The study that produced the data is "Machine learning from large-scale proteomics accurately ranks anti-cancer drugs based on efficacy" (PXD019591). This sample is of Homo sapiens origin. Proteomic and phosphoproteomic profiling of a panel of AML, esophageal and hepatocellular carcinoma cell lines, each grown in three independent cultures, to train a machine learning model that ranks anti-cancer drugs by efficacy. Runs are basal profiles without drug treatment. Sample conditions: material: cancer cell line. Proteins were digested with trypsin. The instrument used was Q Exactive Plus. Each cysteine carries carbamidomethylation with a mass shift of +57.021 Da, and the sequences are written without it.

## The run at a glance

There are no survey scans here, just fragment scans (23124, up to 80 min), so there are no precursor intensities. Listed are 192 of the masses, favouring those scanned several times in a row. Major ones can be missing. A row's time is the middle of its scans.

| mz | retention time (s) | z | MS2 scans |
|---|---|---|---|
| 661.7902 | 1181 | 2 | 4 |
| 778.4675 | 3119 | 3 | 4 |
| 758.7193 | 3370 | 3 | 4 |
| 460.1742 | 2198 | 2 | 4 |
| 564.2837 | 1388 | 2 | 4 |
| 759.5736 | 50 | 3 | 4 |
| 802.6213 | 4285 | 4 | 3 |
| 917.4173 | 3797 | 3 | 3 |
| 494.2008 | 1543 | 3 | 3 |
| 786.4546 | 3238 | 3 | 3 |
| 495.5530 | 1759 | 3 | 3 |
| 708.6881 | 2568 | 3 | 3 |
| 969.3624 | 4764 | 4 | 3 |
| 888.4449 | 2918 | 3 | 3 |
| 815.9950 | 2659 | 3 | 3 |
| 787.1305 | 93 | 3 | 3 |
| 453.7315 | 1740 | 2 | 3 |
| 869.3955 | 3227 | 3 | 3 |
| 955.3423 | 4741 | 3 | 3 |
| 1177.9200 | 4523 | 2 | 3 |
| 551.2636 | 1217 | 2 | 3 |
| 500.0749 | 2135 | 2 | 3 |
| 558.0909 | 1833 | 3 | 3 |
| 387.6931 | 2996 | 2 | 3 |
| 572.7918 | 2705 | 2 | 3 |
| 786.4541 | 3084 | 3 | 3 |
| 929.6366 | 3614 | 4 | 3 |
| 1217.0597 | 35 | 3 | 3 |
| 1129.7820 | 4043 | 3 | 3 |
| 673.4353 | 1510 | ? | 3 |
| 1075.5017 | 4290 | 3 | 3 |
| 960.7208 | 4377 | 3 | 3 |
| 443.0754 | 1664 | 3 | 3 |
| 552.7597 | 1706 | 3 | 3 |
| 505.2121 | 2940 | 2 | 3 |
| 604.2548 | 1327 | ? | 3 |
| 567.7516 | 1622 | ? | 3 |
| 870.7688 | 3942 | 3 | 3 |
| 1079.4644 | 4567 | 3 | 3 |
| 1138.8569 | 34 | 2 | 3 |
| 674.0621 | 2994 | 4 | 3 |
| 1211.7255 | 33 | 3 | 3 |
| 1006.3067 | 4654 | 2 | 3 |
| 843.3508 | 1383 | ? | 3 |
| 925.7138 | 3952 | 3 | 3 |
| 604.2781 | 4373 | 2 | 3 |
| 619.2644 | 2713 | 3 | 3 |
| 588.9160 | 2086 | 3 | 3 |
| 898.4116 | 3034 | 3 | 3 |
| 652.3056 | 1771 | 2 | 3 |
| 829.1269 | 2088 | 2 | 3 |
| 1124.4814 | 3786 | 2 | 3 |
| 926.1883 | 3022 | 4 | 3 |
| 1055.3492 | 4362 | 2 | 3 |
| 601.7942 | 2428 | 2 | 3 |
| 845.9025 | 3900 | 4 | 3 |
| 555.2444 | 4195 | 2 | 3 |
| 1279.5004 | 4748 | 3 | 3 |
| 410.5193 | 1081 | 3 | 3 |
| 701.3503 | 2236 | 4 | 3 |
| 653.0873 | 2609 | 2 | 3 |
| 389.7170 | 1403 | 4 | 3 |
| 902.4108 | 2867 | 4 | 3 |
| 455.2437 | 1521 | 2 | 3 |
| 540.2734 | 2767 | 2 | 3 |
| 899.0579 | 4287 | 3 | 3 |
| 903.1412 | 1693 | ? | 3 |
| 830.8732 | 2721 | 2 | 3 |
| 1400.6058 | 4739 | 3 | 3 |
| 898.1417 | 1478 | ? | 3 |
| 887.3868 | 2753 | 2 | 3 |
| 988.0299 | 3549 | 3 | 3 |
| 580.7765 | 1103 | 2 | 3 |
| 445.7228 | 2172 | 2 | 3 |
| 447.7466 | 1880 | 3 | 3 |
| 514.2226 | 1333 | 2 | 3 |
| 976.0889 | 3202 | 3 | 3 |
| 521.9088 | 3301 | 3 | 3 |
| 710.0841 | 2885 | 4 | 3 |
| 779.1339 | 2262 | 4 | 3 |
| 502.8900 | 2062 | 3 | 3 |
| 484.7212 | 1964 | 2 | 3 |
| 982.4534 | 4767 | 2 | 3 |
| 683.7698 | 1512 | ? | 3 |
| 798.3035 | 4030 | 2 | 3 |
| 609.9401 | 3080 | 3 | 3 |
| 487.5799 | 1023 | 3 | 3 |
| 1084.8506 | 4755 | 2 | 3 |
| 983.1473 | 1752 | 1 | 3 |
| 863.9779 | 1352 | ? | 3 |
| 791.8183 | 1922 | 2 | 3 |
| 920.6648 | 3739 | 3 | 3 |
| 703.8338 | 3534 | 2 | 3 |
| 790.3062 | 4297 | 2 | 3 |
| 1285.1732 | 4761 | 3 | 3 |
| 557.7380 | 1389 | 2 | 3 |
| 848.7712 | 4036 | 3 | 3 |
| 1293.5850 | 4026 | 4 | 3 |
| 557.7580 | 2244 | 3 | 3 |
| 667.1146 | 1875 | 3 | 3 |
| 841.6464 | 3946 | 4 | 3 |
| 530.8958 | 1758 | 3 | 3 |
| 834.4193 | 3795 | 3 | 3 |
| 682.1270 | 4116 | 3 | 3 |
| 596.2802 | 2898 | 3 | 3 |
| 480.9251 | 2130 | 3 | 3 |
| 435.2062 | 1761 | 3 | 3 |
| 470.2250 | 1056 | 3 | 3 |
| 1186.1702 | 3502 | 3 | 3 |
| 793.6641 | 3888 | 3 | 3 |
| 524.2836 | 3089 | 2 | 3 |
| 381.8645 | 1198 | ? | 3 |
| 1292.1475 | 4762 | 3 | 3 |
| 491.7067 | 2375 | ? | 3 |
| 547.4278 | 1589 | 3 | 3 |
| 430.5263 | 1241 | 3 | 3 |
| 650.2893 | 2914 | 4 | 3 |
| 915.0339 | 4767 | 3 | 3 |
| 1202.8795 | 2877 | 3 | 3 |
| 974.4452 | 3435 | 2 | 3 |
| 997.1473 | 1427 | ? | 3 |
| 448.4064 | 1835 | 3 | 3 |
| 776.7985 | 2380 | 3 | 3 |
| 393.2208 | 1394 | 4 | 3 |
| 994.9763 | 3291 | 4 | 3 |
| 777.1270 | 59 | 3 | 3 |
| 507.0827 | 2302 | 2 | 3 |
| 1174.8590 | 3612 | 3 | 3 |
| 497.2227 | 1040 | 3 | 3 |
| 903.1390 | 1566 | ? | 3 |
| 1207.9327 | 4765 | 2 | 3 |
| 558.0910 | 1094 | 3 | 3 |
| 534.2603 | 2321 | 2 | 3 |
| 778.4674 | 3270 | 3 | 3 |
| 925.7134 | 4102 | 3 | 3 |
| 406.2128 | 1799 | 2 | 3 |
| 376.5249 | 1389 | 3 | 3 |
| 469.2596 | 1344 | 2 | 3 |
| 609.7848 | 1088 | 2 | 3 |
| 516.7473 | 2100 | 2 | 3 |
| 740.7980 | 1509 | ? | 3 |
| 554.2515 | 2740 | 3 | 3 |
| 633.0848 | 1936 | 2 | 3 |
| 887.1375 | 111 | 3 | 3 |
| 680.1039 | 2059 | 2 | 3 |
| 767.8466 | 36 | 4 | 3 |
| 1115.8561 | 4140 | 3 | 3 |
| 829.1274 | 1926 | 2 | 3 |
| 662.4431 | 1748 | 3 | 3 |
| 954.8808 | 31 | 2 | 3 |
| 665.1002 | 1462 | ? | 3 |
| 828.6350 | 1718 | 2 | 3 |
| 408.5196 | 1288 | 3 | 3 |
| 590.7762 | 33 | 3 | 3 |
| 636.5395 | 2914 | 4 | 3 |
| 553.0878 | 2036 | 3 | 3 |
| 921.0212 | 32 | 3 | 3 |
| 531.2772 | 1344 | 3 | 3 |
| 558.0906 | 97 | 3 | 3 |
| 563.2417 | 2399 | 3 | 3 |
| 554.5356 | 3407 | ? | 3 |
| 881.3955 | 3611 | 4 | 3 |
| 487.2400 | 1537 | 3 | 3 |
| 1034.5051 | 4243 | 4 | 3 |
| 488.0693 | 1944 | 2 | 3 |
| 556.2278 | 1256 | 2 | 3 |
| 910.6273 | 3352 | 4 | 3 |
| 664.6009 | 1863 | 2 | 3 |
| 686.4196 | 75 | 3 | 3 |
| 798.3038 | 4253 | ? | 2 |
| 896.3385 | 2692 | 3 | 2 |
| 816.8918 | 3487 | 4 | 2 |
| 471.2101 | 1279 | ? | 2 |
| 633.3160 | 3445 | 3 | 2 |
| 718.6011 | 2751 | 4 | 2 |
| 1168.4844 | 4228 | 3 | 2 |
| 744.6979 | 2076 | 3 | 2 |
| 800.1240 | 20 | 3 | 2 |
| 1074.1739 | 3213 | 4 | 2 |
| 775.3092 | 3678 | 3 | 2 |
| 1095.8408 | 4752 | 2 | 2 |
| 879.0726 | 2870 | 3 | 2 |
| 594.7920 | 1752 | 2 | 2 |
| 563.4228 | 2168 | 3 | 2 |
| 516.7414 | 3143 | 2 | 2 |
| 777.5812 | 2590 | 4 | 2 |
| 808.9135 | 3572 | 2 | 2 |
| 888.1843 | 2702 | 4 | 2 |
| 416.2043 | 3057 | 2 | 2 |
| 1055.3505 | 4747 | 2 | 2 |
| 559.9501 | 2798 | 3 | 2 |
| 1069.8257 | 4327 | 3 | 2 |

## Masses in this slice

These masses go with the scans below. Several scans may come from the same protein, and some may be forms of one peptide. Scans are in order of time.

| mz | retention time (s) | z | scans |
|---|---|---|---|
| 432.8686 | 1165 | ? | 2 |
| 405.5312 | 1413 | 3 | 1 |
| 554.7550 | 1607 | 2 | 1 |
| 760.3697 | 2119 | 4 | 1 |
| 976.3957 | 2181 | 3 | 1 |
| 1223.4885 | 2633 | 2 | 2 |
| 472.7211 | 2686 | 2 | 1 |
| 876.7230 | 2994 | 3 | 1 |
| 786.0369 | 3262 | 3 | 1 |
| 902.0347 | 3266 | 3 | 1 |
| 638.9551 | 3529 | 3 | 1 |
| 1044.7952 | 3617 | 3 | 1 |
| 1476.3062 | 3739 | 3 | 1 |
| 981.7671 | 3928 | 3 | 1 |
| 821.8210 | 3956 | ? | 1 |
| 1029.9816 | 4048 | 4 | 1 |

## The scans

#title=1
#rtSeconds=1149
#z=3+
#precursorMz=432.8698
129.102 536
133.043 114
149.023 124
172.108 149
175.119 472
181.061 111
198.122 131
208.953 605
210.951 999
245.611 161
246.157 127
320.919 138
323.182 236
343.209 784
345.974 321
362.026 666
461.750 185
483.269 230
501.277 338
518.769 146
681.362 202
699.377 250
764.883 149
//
First choice: SQSKS(ph)PTGTPAR
Est. probability: 50%
Could also be: S(ph)QSKSPTGTPAR, 20%; SQS(ph)KSPTGTPAR, 15%
Protein: Transformer-2 protein homolog alpha (TRA2A, Q13595)
Fragment ions for the leading candidate:
ion	m/z
y3	343.209
y1	175.119
y5	501.277
y7	699.377
y5-H2O	483.269
y7-H2O	681.362
y3^2+	172.108
y2	246.157

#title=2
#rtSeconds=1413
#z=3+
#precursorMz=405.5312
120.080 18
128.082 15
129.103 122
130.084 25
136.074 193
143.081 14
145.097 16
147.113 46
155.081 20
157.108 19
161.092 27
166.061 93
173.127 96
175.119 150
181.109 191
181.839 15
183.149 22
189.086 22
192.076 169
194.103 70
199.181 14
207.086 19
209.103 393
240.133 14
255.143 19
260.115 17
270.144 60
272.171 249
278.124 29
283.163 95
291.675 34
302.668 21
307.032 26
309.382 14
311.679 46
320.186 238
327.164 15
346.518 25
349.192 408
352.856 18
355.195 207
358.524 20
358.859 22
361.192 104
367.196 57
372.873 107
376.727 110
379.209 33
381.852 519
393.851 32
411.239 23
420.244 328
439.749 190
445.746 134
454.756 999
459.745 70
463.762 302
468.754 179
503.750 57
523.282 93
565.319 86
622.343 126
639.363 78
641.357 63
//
First choice: AHS(ph)SLGPGRPR
Est. probability: 90%
Could also be: AHSS(ph)LGPGRPR, 10%
Protein: Phosphatidylinositol polyphosphate 5-phosphatase type IV (INPP5E, Q9NRR6)
Fragment ions for the leading candidate:
ion	m/z
y9-H3PO4^2+	454.756
y10^3+	381.852
b2	209.103
y8^2+	420.244
y2	272.171
y6^2+	320.186
internal SLGP	355.195
a2	181.109
y1	175.119
y6-NH3	622.343
y7^2+	376.727
precursor-H3PO4^3+	372.873
y5-NH3^2+	283.163
y10-H3PO4^2+	523.282
y5-NH3	565.319
y6	639.363
y9^2+	503.750
y6-NH3^2+	311.679
y5^2+	291.675
b3-H3PO4	278.124
y3-NH3	411.239
internal GP	155.081
y2-NH3	255.143
y1-H2O	157.108

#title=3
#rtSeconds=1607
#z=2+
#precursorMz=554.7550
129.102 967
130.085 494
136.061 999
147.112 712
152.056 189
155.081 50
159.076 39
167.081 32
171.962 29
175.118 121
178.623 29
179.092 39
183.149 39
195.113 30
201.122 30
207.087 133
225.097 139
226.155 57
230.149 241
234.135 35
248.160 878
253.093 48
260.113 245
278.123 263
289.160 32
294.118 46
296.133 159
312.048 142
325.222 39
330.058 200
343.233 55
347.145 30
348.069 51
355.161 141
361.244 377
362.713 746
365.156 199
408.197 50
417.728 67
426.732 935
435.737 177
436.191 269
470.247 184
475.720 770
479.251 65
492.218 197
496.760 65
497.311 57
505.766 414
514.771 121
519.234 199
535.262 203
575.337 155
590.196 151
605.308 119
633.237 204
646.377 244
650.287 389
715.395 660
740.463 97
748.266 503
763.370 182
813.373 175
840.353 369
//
First choice: ASHS(ph)AVDITK
Est. probability: 99%
Protein: Gephyrin (GPHN, Q9NQX3)
Fragment ions:
ion	m/z
y1-H2O	129.102
y8-H3PO4^2+	426.732
y2	248.160
y8^2+	475.720
y1	147.112
y7-H3PO4	715.395
b7	748.266
y1-NH3	130.085
precursor-H3PO4^2+	505.766
b7-H3PO4	650.287
y3	361.244
b5-H3PO4	436.191
b3-H2O	278.123
y6	646.377
y2-H2O	230.149
b6	633.237
b6-H3PO4	535.262
b4-H3PO4	365.156
y9^2+	519.234
y9-H3PO4^2+	470.247
b8-H3PO4	763.370
y7	813.373
b3	296.133
y5	575.337
internal SH	225.097
internal SH-H2O	207.087
y3-H2O	343.233
b2	159.076

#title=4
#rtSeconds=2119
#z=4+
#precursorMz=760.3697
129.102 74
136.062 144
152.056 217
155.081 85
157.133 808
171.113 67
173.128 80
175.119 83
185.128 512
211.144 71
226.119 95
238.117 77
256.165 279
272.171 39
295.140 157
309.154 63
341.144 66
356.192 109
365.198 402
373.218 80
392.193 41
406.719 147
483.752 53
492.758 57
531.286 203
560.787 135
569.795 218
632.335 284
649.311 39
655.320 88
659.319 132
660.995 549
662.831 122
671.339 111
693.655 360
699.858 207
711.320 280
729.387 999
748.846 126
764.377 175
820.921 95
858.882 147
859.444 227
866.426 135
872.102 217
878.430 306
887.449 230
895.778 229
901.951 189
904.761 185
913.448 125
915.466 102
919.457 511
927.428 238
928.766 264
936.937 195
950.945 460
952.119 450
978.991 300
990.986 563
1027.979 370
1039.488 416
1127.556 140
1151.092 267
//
First choice: ALAAGADS(ph)PKTEEARPSPAPGPGTPTGTPTR
Est. probability: 70%
Could also be: ALAAGADSPKT(ph)EEARPSPAPGPGTPTGTPTR, 10%; ALAAGADSPKTEEARPS(ph)PAPGPGTPTGTPTR, 5%
Protein: TBC1 domain family member 10B (TBC1D10B, Q4KMP7)
Fragment ions for the leading candidate:
ion	m/z
y7	729.387
a2	157.133
b2	185.128
b19^2+	950.945
y29^3+	952.119
y7^2+	365.198
b21^2+	1027.979
b21-H3PO4^2+	978.991
y6	632.335
b3	256.165
y9	887.449
y18^2+	859.444
y12^2+	569.795
y5	531.286
b19-H3PO4^2+	901.951
y27^3+	904.761
y8-H2O^2+	406.719
y12-H2O^2+	560.787
b18-H3PO4^2+	866.426
y3-NH3	356.192
y19-NH3^2+	915.466
internal APG	226.119
internal PG	155.081
y1	175.119
y3	373.218
internal PGPG	309.154
y10^2+	492.758
y10-H2O^2+	483.752

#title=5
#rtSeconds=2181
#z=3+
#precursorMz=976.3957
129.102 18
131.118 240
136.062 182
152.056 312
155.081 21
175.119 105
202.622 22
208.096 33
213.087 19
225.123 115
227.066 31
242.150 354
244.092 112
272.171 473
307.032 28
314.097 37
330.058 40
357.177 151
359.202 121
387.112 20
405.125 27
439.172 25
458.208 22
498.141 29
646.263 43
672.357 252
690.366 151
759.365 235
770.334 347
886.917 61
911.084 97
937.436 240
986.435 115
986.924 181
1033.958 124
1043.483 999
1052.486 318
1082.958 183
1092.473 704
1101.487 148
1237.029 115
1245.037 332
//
First choice: LQDSSDPDTGSEEEGSSRLS(ph)PPHS(ph)PR
Est. probability: 50%
Could also be: LQDSSDPDTGS(ph)EEEGSSRLSPPHS(ph)PR, 10%; LQDSSDPDTGSEEEGSS(ph)RLSPPHS(ph)PR, 10%; LQDSSDPDT(ph)GSEEEGSSRLSPPHS(ph)PR, 10%
Protein: Rho guanine nucleotide exchange factor 2 (ARHGEF2, Q92974), if the peptide is right
Fragment ions for the leading candidate:
ion	m/z
y20-H3PO4^2+	1092.473
y2	272.171
b2	242.150
y6	770.334
y6-H3PO4	672.357
b19-H2O^2+	986.924
b3	357.177
y18-H3PO4^2+	986.435
b2-NH3	225.123
internal QD	244.092
y1	175.119
b6	646.263
internal DSSD	405.125
y3	439.172
internal DP	213.087

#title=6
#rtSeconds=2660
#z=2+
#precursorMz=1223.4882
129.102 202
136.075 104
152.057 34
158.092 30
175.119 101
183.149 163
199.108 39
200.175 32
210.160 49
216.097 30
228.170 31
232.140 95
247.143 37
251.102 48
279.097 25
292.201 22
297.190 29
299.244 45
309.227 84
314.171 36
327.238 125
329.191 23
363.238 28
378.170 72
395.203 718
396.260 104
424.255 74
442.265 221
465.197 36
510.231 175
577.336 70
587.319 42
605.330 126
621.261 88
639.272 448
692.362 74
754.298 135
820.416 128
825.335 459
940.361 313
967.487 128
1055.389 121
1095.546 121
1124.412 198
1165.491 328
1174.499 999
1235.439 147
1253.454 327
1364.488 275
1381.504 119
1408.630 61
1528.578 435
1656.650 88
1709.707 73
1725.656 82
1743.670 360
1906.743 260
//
First choice: KVVDYSQFQES(ph)DDADEDYGR
Est. probability: 99%
Protein: Nuclear ubiquitous casein and cyclin-dependent kinase substrate 1 (NUCKS1, Q9H1E3)
Fragment ions:
ion	m/z
precursor-H3PO4^2+	1174.499
y3	395.203
y7	825.335
y5	639.272
y13-H3PO4	1528.578
y15-H3PO4	1743.670
y11-H3PO4	1253.454
y8	940.361
y16-H3PO4	1906.743
b4	442.265
y10-H3PO4	1124.412
y4	510.231
y6	754.298
b7	820.416
b8	967.487
b5	605.330
b3	327.238
y9	1055.389
b9	1095.546
y12-H3PO4	1381.504
Imm-Y	136.075
y1	175.119
y2	232.140
y14-H3PO4	1656.650
y5-H2O	621.261
b3-H2O	309.227
b6	692.362
b4-H2O	424.255
a5	577.336
b12-H3PO4	1408.630
b2-H2O	210.160
internal YS	251.102
a3	299.244
b5-H2O	587.319
internal VVD	314.171
internal VDYS	465.197
a2	200.175
b2	228.170
y1-NH3	158.092
internal SQ	216.097
internal DY	279.097

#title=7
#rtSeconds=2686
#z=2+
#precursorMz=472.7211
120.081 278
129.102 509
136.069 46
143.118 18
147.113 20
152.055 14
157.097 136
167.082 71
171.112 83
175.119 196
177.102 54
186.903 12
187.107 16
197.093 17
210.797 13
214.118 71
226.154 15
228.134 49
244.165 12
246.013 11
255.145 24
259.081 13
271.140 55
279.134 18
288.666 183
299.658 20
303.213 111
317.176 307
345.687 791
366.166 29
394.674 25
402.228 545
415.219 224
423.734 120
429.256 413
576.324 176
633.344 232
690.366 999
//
First choice: no peptide assigned

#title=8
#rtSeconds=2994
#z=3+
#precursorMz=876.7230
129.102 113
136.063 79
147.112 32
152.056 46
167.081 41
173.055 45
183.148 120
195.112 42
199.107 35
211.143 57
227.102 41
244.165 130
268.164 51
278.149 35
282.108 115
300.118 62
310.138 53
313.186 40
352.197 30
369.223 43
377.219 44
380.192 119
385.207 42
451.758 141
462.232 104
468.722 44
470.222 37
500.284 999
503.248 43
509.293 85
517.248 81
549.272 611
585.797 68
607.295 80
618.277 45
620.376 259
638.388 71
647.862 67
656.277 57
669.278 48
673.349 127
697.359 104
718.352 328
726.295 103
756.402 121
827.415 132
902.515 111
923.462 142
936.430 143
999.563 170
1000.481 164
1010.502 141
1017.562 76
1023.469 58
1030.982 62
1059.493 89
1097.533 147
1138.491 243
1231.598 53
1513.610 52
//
First choice: DSPLGPCRGES(ph)PPTPPGQPPIS(ph)PK
Est. probability: 90%
Protein: Phosphatidylinositol 3,4,5-trisphosphate 5-phosphatase 1 (INPP5D, Q92835)
Fragment ions:
ion	m/z
y10-H3PO4^2+	500.284
y10^2+	549.272
y6	718.352
y6-H3PO4	620.376
b11-H3PO4	1138.491
y10-H3PO4	999.563
y9	1000.481
y10	1097.533
y9-H3PO4^2+	451.758
y2	244.165
internal PL-CO	183.148
internal PPGQ	380.192
b3-H2O	282.108
y1-H2O	129.102
y9-H3PO4	902.515
y20-H3PO4^2+	1059.493
y13-H3PO4^2+	647.862
y19-H3PO4^2+	1030.982
b3	300.118
internal PL	211.143
b14-H2O	1513.610
internal PLG	268.164
b12-H3PO4^2+	618.277
internal PP	195.112
y3-H3PO4	313.186
b5	470.222
internal PT	199.107
y1	147.112

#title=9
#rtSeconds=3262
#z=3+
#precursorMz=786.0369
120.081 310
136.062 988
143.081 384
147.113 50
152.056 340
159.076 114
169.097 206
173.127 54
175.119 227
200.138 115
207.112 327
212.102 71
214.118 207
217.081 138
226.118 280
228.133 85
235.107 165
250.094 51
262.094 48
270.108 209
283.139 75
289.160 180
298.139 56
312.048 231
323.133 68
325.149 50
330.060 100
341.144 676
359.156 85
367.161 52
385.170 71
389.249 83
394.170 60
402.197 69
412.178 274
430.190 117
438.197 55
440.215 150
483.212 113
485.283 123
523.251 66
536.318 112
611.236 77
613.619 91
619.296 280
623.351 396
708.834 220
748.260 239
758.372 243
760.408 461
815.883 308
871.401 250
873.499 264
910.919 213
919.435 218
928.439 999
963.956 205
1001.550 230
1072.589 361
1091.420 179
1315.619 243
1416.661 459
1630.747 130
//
First choice: AAASEAPQDVTY(ph)AQLHSFTLR
Est. probability: 99%
Protein: Leukocyte immunoglobulin-like receptor subfamily B member 4 (LILRB4, Q8NHJ6)
Fragment ions:
ion	m/z
y15^2+	928.439
internal PQD	341.144
y6	760.408
y11	1416.661
y5	623.351
b2	143.081
y9	1072.589
internal SF-CO	207.112
Imm-F	120.081
y13^2+	815.883
internal PQ	226.118
b5-H2O	412.178
y7	873.499
y14-NH3^2+	871.401
y10	1315.619
y12^2+	758.372
y8	1001.550
y1	175.119
y11^2+	708.834
y15-H2O^2+	919.435
b3	214.118
internal AP	169.097
y16^2+	963.956
internal SF	235.107
internal PQDV	440.215
internal SE	217.081
y13	1630.747
b5	430.190
internal AS	159.076
y4	536.318
internal AASE	359.156
y3	389.249
b4-H2O	283.139
internal SEAP	385.170
a5	402.197
internal EAP	298.139

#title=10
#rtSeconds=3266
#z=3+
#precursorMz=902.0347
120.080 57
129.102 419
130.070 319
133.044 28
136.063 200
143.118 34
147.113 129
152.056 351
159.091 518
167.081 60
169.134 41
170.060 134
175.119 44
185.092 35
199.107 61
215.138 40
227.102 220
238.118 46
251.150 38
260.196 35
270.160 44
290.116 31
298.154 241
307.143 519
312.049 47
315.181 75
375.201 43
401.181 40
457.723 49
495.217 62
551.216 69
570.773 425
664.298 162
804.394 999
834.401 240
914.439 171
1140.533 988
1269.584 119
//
First choice: WKGYTS(ph)DDDTWEPEIHLEDCK
Est. probability: 35%
Could also be: WKGYTSDDDT(ph)WEPEIHLEDCK, 20%; WKGYT(ph)SDDDTWEPEIHLEDCK, 20%; WKGY(ph)TSDDDTWEPEIHLEDCK, 10%
Protein: M-phase phosphoprotein 8 (MPHOSPH8, Q99549)
Fragment ions for the leading candidate:
ion	m/z
y9	1140.533
y2	307.143
Imm-W	159.091
y9^2+	570.773
y1-H2O	129.102
b2-NH3	298.154
internal EP	227.102
y7	914.439
y5	664.298
y1	147.113
y10	1269.584
b2	315.181
y4	551.216
internal HLED	495.217
internal EP-CO	199.107
y7^2+	457.723
y6^2+	401.181
internal IH	251.150
y2-NH3	290.116
Imm-C(cam)	133.044

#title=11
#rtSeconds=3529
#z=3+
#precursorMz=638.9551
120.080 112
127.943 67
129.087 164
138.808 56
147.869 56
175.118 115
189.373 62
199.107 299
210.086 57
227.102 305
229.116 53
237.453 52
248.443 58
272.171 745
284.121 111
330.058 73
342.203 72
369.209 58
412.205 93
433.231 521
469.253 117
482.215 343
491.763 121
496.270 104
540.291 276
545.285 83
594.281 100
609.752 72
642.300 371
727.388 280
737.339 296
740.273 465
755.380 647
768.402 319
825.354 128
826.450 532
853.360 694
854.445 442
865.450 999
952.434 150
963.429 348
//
First choice: RWS(ph)TELVPEGLQS(ph)PR
Est. probability: 75%
Could also be: RWST(ph)ELVPEGLQS(ph)PR, 25%
Protein: Unconventional myosin-IXa (MYO9A, B2RTY4)
Fragment ions for the leading candidate:
ion	m/z
y8-H3PO4	865.450
y2	272.171
b6	853.360
b6-H3PO4	755.380
y8-H3PO4^2+	433.231
b5	740.273
b7-H3PO4	854.445
b5-H3PO4	642.300
y8	963.429
y8^2+	482.215
y7-H3PO4	768.402
internal PE	227.102
internal PE-CO	199.107
y6	737.339
b7	952.434
y4-H3PO4	469.253
y1	175.118
y4^2+	284.121
b3-H3PO4	412.205
b10-NH3^2+	609.752
internal ELV	342.203

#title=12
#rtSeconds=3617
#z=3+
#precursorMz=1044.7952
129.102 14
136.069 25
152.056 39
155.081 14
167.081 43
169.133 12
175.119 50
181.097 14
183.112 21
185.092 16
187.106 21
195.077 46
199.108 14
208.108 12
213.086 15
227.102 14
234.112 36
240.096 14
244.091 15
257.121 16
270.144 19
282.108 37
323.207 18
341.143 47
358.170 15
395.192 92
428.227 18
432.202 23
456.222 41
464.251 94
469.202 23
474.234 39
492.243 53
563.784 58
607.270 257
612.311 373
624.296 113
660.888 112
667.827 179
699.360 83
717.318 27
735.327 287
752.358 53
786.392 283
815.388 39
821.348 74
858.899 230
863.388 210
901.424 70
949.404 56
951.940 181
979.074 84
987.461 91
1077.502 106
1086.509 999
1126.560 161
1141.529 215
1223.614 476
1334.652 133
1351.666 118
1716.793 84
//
First choice: (pyro)-QTLS(ph)PDQQPTAWSYDQPPKDSPLGPCR
Est. probability: 98%
Protein: Phosphatidylinositol 3,4,5-trisphosphate 5-phosphatase 1 (INPP5D, Q92835)
Fragment ions:
ion	m/z
y19^2+	1086.509
y11	1223.614
y11^2+	612.311
b7-H3PO4	735.327
y7	786.392
b6-H3PO4	607.270
y15^2+	858.899
y20-H2O^2+	1141.529
b8-H3PO4	863.388
y16^2+	951.940
y12-NH3^2+	667.827
y10	1126.560
y12-NH3	1334.652
y12	1351.666
y19-H2O^2+	1077.502
b4-H3PO4	395.192
y17^2+	987.461
y15	1716.793
y6	699.360
y8	901.424
y10^2+	563.784
b5-H3PO4	492.243
y1	175.119
internal PDQ	341.143
b2-H2O	195.077
internal PTAW	456.222
y14^2+	815.388
internal PDQQ	469.202
y3	432.202
internal PTA	270.144
internal PPK	323.207
internal QQ	257.121
a2	185.092
b2	213.086
internal DQ	244.091
internal GP	155.081
internal PT-H2O	181.097
internal PT	199.108

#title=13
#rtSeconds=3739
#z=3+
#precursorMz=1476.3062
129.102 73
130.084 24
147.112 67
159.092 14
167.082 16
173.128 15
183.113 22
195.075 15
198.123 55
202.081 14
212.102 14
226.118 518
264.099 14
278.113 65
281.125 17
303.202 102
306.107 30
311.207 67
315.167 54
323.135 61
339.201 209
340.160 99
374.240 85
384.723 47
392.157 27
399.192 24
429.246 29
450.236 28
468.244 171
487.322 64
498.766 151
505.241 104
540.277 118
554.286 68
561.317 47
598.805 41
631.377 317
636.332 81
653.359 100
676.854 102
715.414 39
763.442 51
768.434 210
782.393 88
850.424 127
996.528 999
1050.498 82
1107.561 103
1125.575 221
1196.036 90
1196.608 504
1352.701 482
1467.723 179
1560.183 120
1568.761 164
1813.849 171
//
First choice: LSNPQIEWQNSTIDS(ph)EDGEQFDNMTDGVAEPMHGSLAGVK
Est. probability: 40%
Could also be: LSNPQIEWQNS(ph)TIDSEDGEQFDNMTDGVAEPMHGSLAGVK, 35%; LSNPQIEWQNST(ph)IDSEDGEQFDNMTDGVAEPMHGSLAGVK, 25%
Protein: Activity-dependent neuroprotector homeobox protein (ADNP, Q9H2P0)
Fragment ions for the leading candidate:
ion	m/z
y10	996.528
internal PQ	226.118
y12	1196.608
y14	1352.701
y7	631.377
y11	1125.575
y8	768.434
internal PQI	339.201
y15	1467.723
y18	1813.849
internal PQIE	468.244
y16	1568.761
y10^2+	498.766
y30-H3PO4^2+	1560.183
b5	540.277
y11-H2O	1107.561
y3	303.202
y14^2+	676.854
b6	653.359
internal NPQ	340.160
b7	782.393
y4	374.240
b6-NH3	636.332
y1-H2O	129.102
y11-H2O^2+	554.286
y1	147.112
y5	487.322
internal PQ-CO	198.123
b3	315.167
y8^2+	384.723
y12^2+	598.805
y9^2+	450.236
y1-NH3	130.084
b2-H2O	183.113
a2	173.128
internal SN	202.081
internal NP	212.102
Imm-W	159.092

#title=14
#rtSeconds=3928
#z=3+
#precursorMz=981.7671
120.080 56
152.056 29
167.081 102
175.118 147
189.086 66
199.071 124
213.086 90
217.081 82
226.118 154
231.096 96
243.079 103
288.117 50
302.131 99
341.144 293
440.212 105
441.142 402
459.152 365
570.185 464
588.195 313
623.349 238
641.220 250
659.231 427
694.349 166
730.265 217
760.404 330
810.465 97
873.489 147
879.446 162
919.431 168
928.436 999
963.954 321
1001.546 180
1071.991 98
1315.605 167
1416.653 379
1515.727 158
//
Relative to scan 9, this peptide measures about 587.19 Da heavier. Recurring here: that scan's y5, y6, y7, y8, y10, y11, y15^2+ and y16^2+. Shifted by that mass: that scan's b2 to 730.265 (b7 here).
First choice: (pyro)-QMDTEAAASEAPQDVTY(ph)AQLHSFTLR
Est. probability: 98%
Protein: Leukocyte immunoglobulin-like receptor subfamily B member 4 (LILRB4, Q8NHJ6)
Fragment ions:
ion	m/z
y15^2+	928.436
b5-H2O	570.185
b6	659.231
b4-H2O	441.142
y11	1416.653
b4	459.152
y6	760.404
y16^2+	963.954
b5	588.195
internal PQD	341.144
b6-H2O	641.220
y5	623.349
b7	730.265
y8	1001.546
y15-H2O^2+	919.431
y10	1315.605
y12	1515.727
internal PQ	226.118
y7	873.489
y1	175.118
internal DT-H2O	199.071
internal PQDV	440.212
b2	243.079
internal TEA	302.131
y18^2+	1071.991
internal TE	231.096
internal TE-H2O	213.086
internal DT	217.081
internal DT-CO	189.086
Imm-F	120.080
internal ASE	288.117

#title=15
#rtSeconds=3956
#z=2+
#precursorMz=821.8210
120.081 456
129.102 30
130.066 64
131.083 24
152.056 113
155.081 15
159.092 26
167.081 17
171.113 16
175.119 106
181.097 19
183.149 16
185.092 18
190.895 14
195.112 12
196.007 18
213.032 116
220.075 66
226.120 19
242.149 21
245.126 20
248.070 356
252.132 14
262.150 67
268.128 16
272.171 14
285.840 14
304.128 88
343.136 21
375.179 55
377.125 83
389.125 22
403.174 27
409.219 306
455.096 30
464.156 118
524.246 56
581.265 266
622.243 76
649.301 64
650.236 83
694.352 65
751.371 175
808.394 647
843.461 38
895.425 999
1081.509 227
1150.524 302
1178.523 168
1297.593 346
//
First choice: SCFS(ph)WSGGLGDFSR
Est. probability: 99%
Protein: Exonuclease 1 (EXO1, Q9UQ84)
Fragment ions:
ion	m/z
y9	895.425
y8	808.394
Imm-F	120.081
b2	248.070
y12-H3PO4	1297.593
y3	409.219
y11-H3PO4	1150.524
y5	581.265
y10	1081.509
y7	751.371
b4-H3PO4	464.156
y1	175.119
b3-H2O	377.125
b5-H3PO4	650.236
y2	262.150
a2	220.075
y6	694.352
y12-H3PO4^2+	649.301
y4	524.246
Imm-W	159.092
y2-NH3	245.126
internal GL	171.113

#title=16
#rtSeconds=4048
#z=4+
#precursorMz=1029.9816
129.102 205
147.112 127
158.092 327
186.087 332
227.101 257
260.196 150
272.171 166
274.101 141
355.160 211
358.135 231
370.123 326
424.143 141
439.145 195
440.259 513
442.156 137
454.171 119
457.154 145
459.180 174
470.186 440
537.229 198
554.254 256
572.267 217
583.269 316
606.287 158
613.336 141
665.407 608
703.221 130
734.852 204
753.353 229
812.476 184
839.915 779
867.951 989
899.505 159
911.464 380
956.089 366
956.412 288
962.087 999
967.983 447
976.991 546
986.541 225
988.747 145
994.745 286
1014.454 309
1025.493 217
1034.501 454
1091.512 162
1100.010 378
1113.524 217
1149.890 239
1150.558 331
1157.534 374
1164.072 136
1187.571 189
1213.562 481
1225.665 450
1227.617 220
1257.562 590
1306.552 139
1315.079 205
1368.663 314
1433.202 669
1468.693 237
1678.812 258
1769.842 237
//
First choice: NAGDTLPQEDLPLTKPEMFENPLY(ph)GS(ph)LSSFPKPAPR
Est. probability: 90%
Protein: Phosphatidylinositol 3,4,5-trisphosphate 5-phosphatase 1 (INPP5D, Q92835)
Fragment ions:
ion	m/z
y15-H3PO4^2+	839.915
y25-H3PO4^2+	1433.202
y6	665.407
y4	440.259
y21-H3PO4^2+	1213.562
y12-H3PO4	1225.665
internal PQED	470.186
b2	186.087
a2	158.092
internal PQEDL	583.269
b6-H2O	554.254
y13-H3PO4	1468.693
b4	358.135
y9	986.541
b6	572.267
internal PQE	355.160
y13-H3PO4^2+	734.852
y7	812.476
b5	459.180
y2	272.171
y8	899.505
y12-H3PO4^2+	613.336
internal GDT	274.101
b5-NH3	442.156
internal PLY(ph)	454.171

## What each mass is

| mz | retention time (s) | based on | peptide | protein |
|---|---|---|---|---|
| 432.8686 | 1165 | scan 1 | SQSKS(ph)PTGTPAR (site uncertain) | TRA2A |
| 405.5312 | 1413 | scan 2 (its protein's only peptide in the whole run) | AHS(ph)SLGPGRPR (site uncertain) | INPP5E (rests on one peptide) |
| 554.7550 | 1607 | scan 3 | ASHS(ph)AVDITK | GPHN |
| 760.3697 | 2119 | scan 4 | ALAAGADS(ph)PKTEEARPSPAPGPGTPTGTPTR (site uncertain) | TBC1D10B |
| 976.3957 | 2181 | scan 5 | LQDSSDPDTGSEEEGSSRLS(ph)PPHS(ph)PR (only a guess) | ARHGEF2, if the peptide is right |
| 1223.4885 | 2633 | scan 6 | KVVDYSQFQES(ph)DDADEDYGR | NUCKS1 |
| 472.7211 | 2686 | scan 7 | unknown | - |
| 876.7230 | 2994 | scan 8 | DSPLGPCRGES(ph)PPTPPGQPPIS(ph)PK | INPP5D |
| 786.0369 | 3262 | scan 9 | AAASEAPQDVTY(ph)AQLHSFTLR | LILRB4 |
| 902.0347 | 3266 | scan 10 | WKGYTS(ph)DDDTWEPEIHLEDCK (site uncertain) | MPHOSPH8 |
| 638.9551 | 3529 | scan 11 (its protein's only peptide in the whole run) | RWS(ph)TELVPEGLQS(ph)PR (site uncertain) | MYO9A (rests on one peptide) |
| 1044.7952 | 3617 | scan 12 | (pyro)-QTLS(ph)PDQQPTAWSYDQPPKDSPLGPCR | INPP5D |
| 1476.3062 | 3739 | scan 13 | LSNPQIEWQNSTIDS(ph)EDGEQFDNMTDGVAEPMHGSLAGVK (site uncertain) | ADNP |
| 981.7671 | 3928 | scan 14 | (pyro)-QMDTEAAASEAPQDVTY(ph)AQLHSFTLR | LILRB4 |
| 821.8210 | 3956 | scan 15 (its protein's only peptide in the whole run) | SCFS(ph)WSGGLGDFSR | EXO1 (rests on one peptide) |
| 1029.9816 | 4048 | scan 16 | NAGDTLPQEDLPLTKPEMFENPLY(ph)GS(ph)LSSFPKPAPR | INPP5D |

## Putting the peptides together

- Scans 8, 12 and 16: 3 peptides of Phosphatidylinositol 3,4,5-trisphosphate 5-phosphatase 1 (INPP5D, Q92835). These scans cover residues 931-973 and 999-1034 of its 1189 residues.
- Scans 9 and 14: 2 peptides of Leukocyte immunoglobulin-like receptor subfamily B member 4 (LILRB4, Q8NHJ6). These scans cover residues 396-421 of its 448 residues.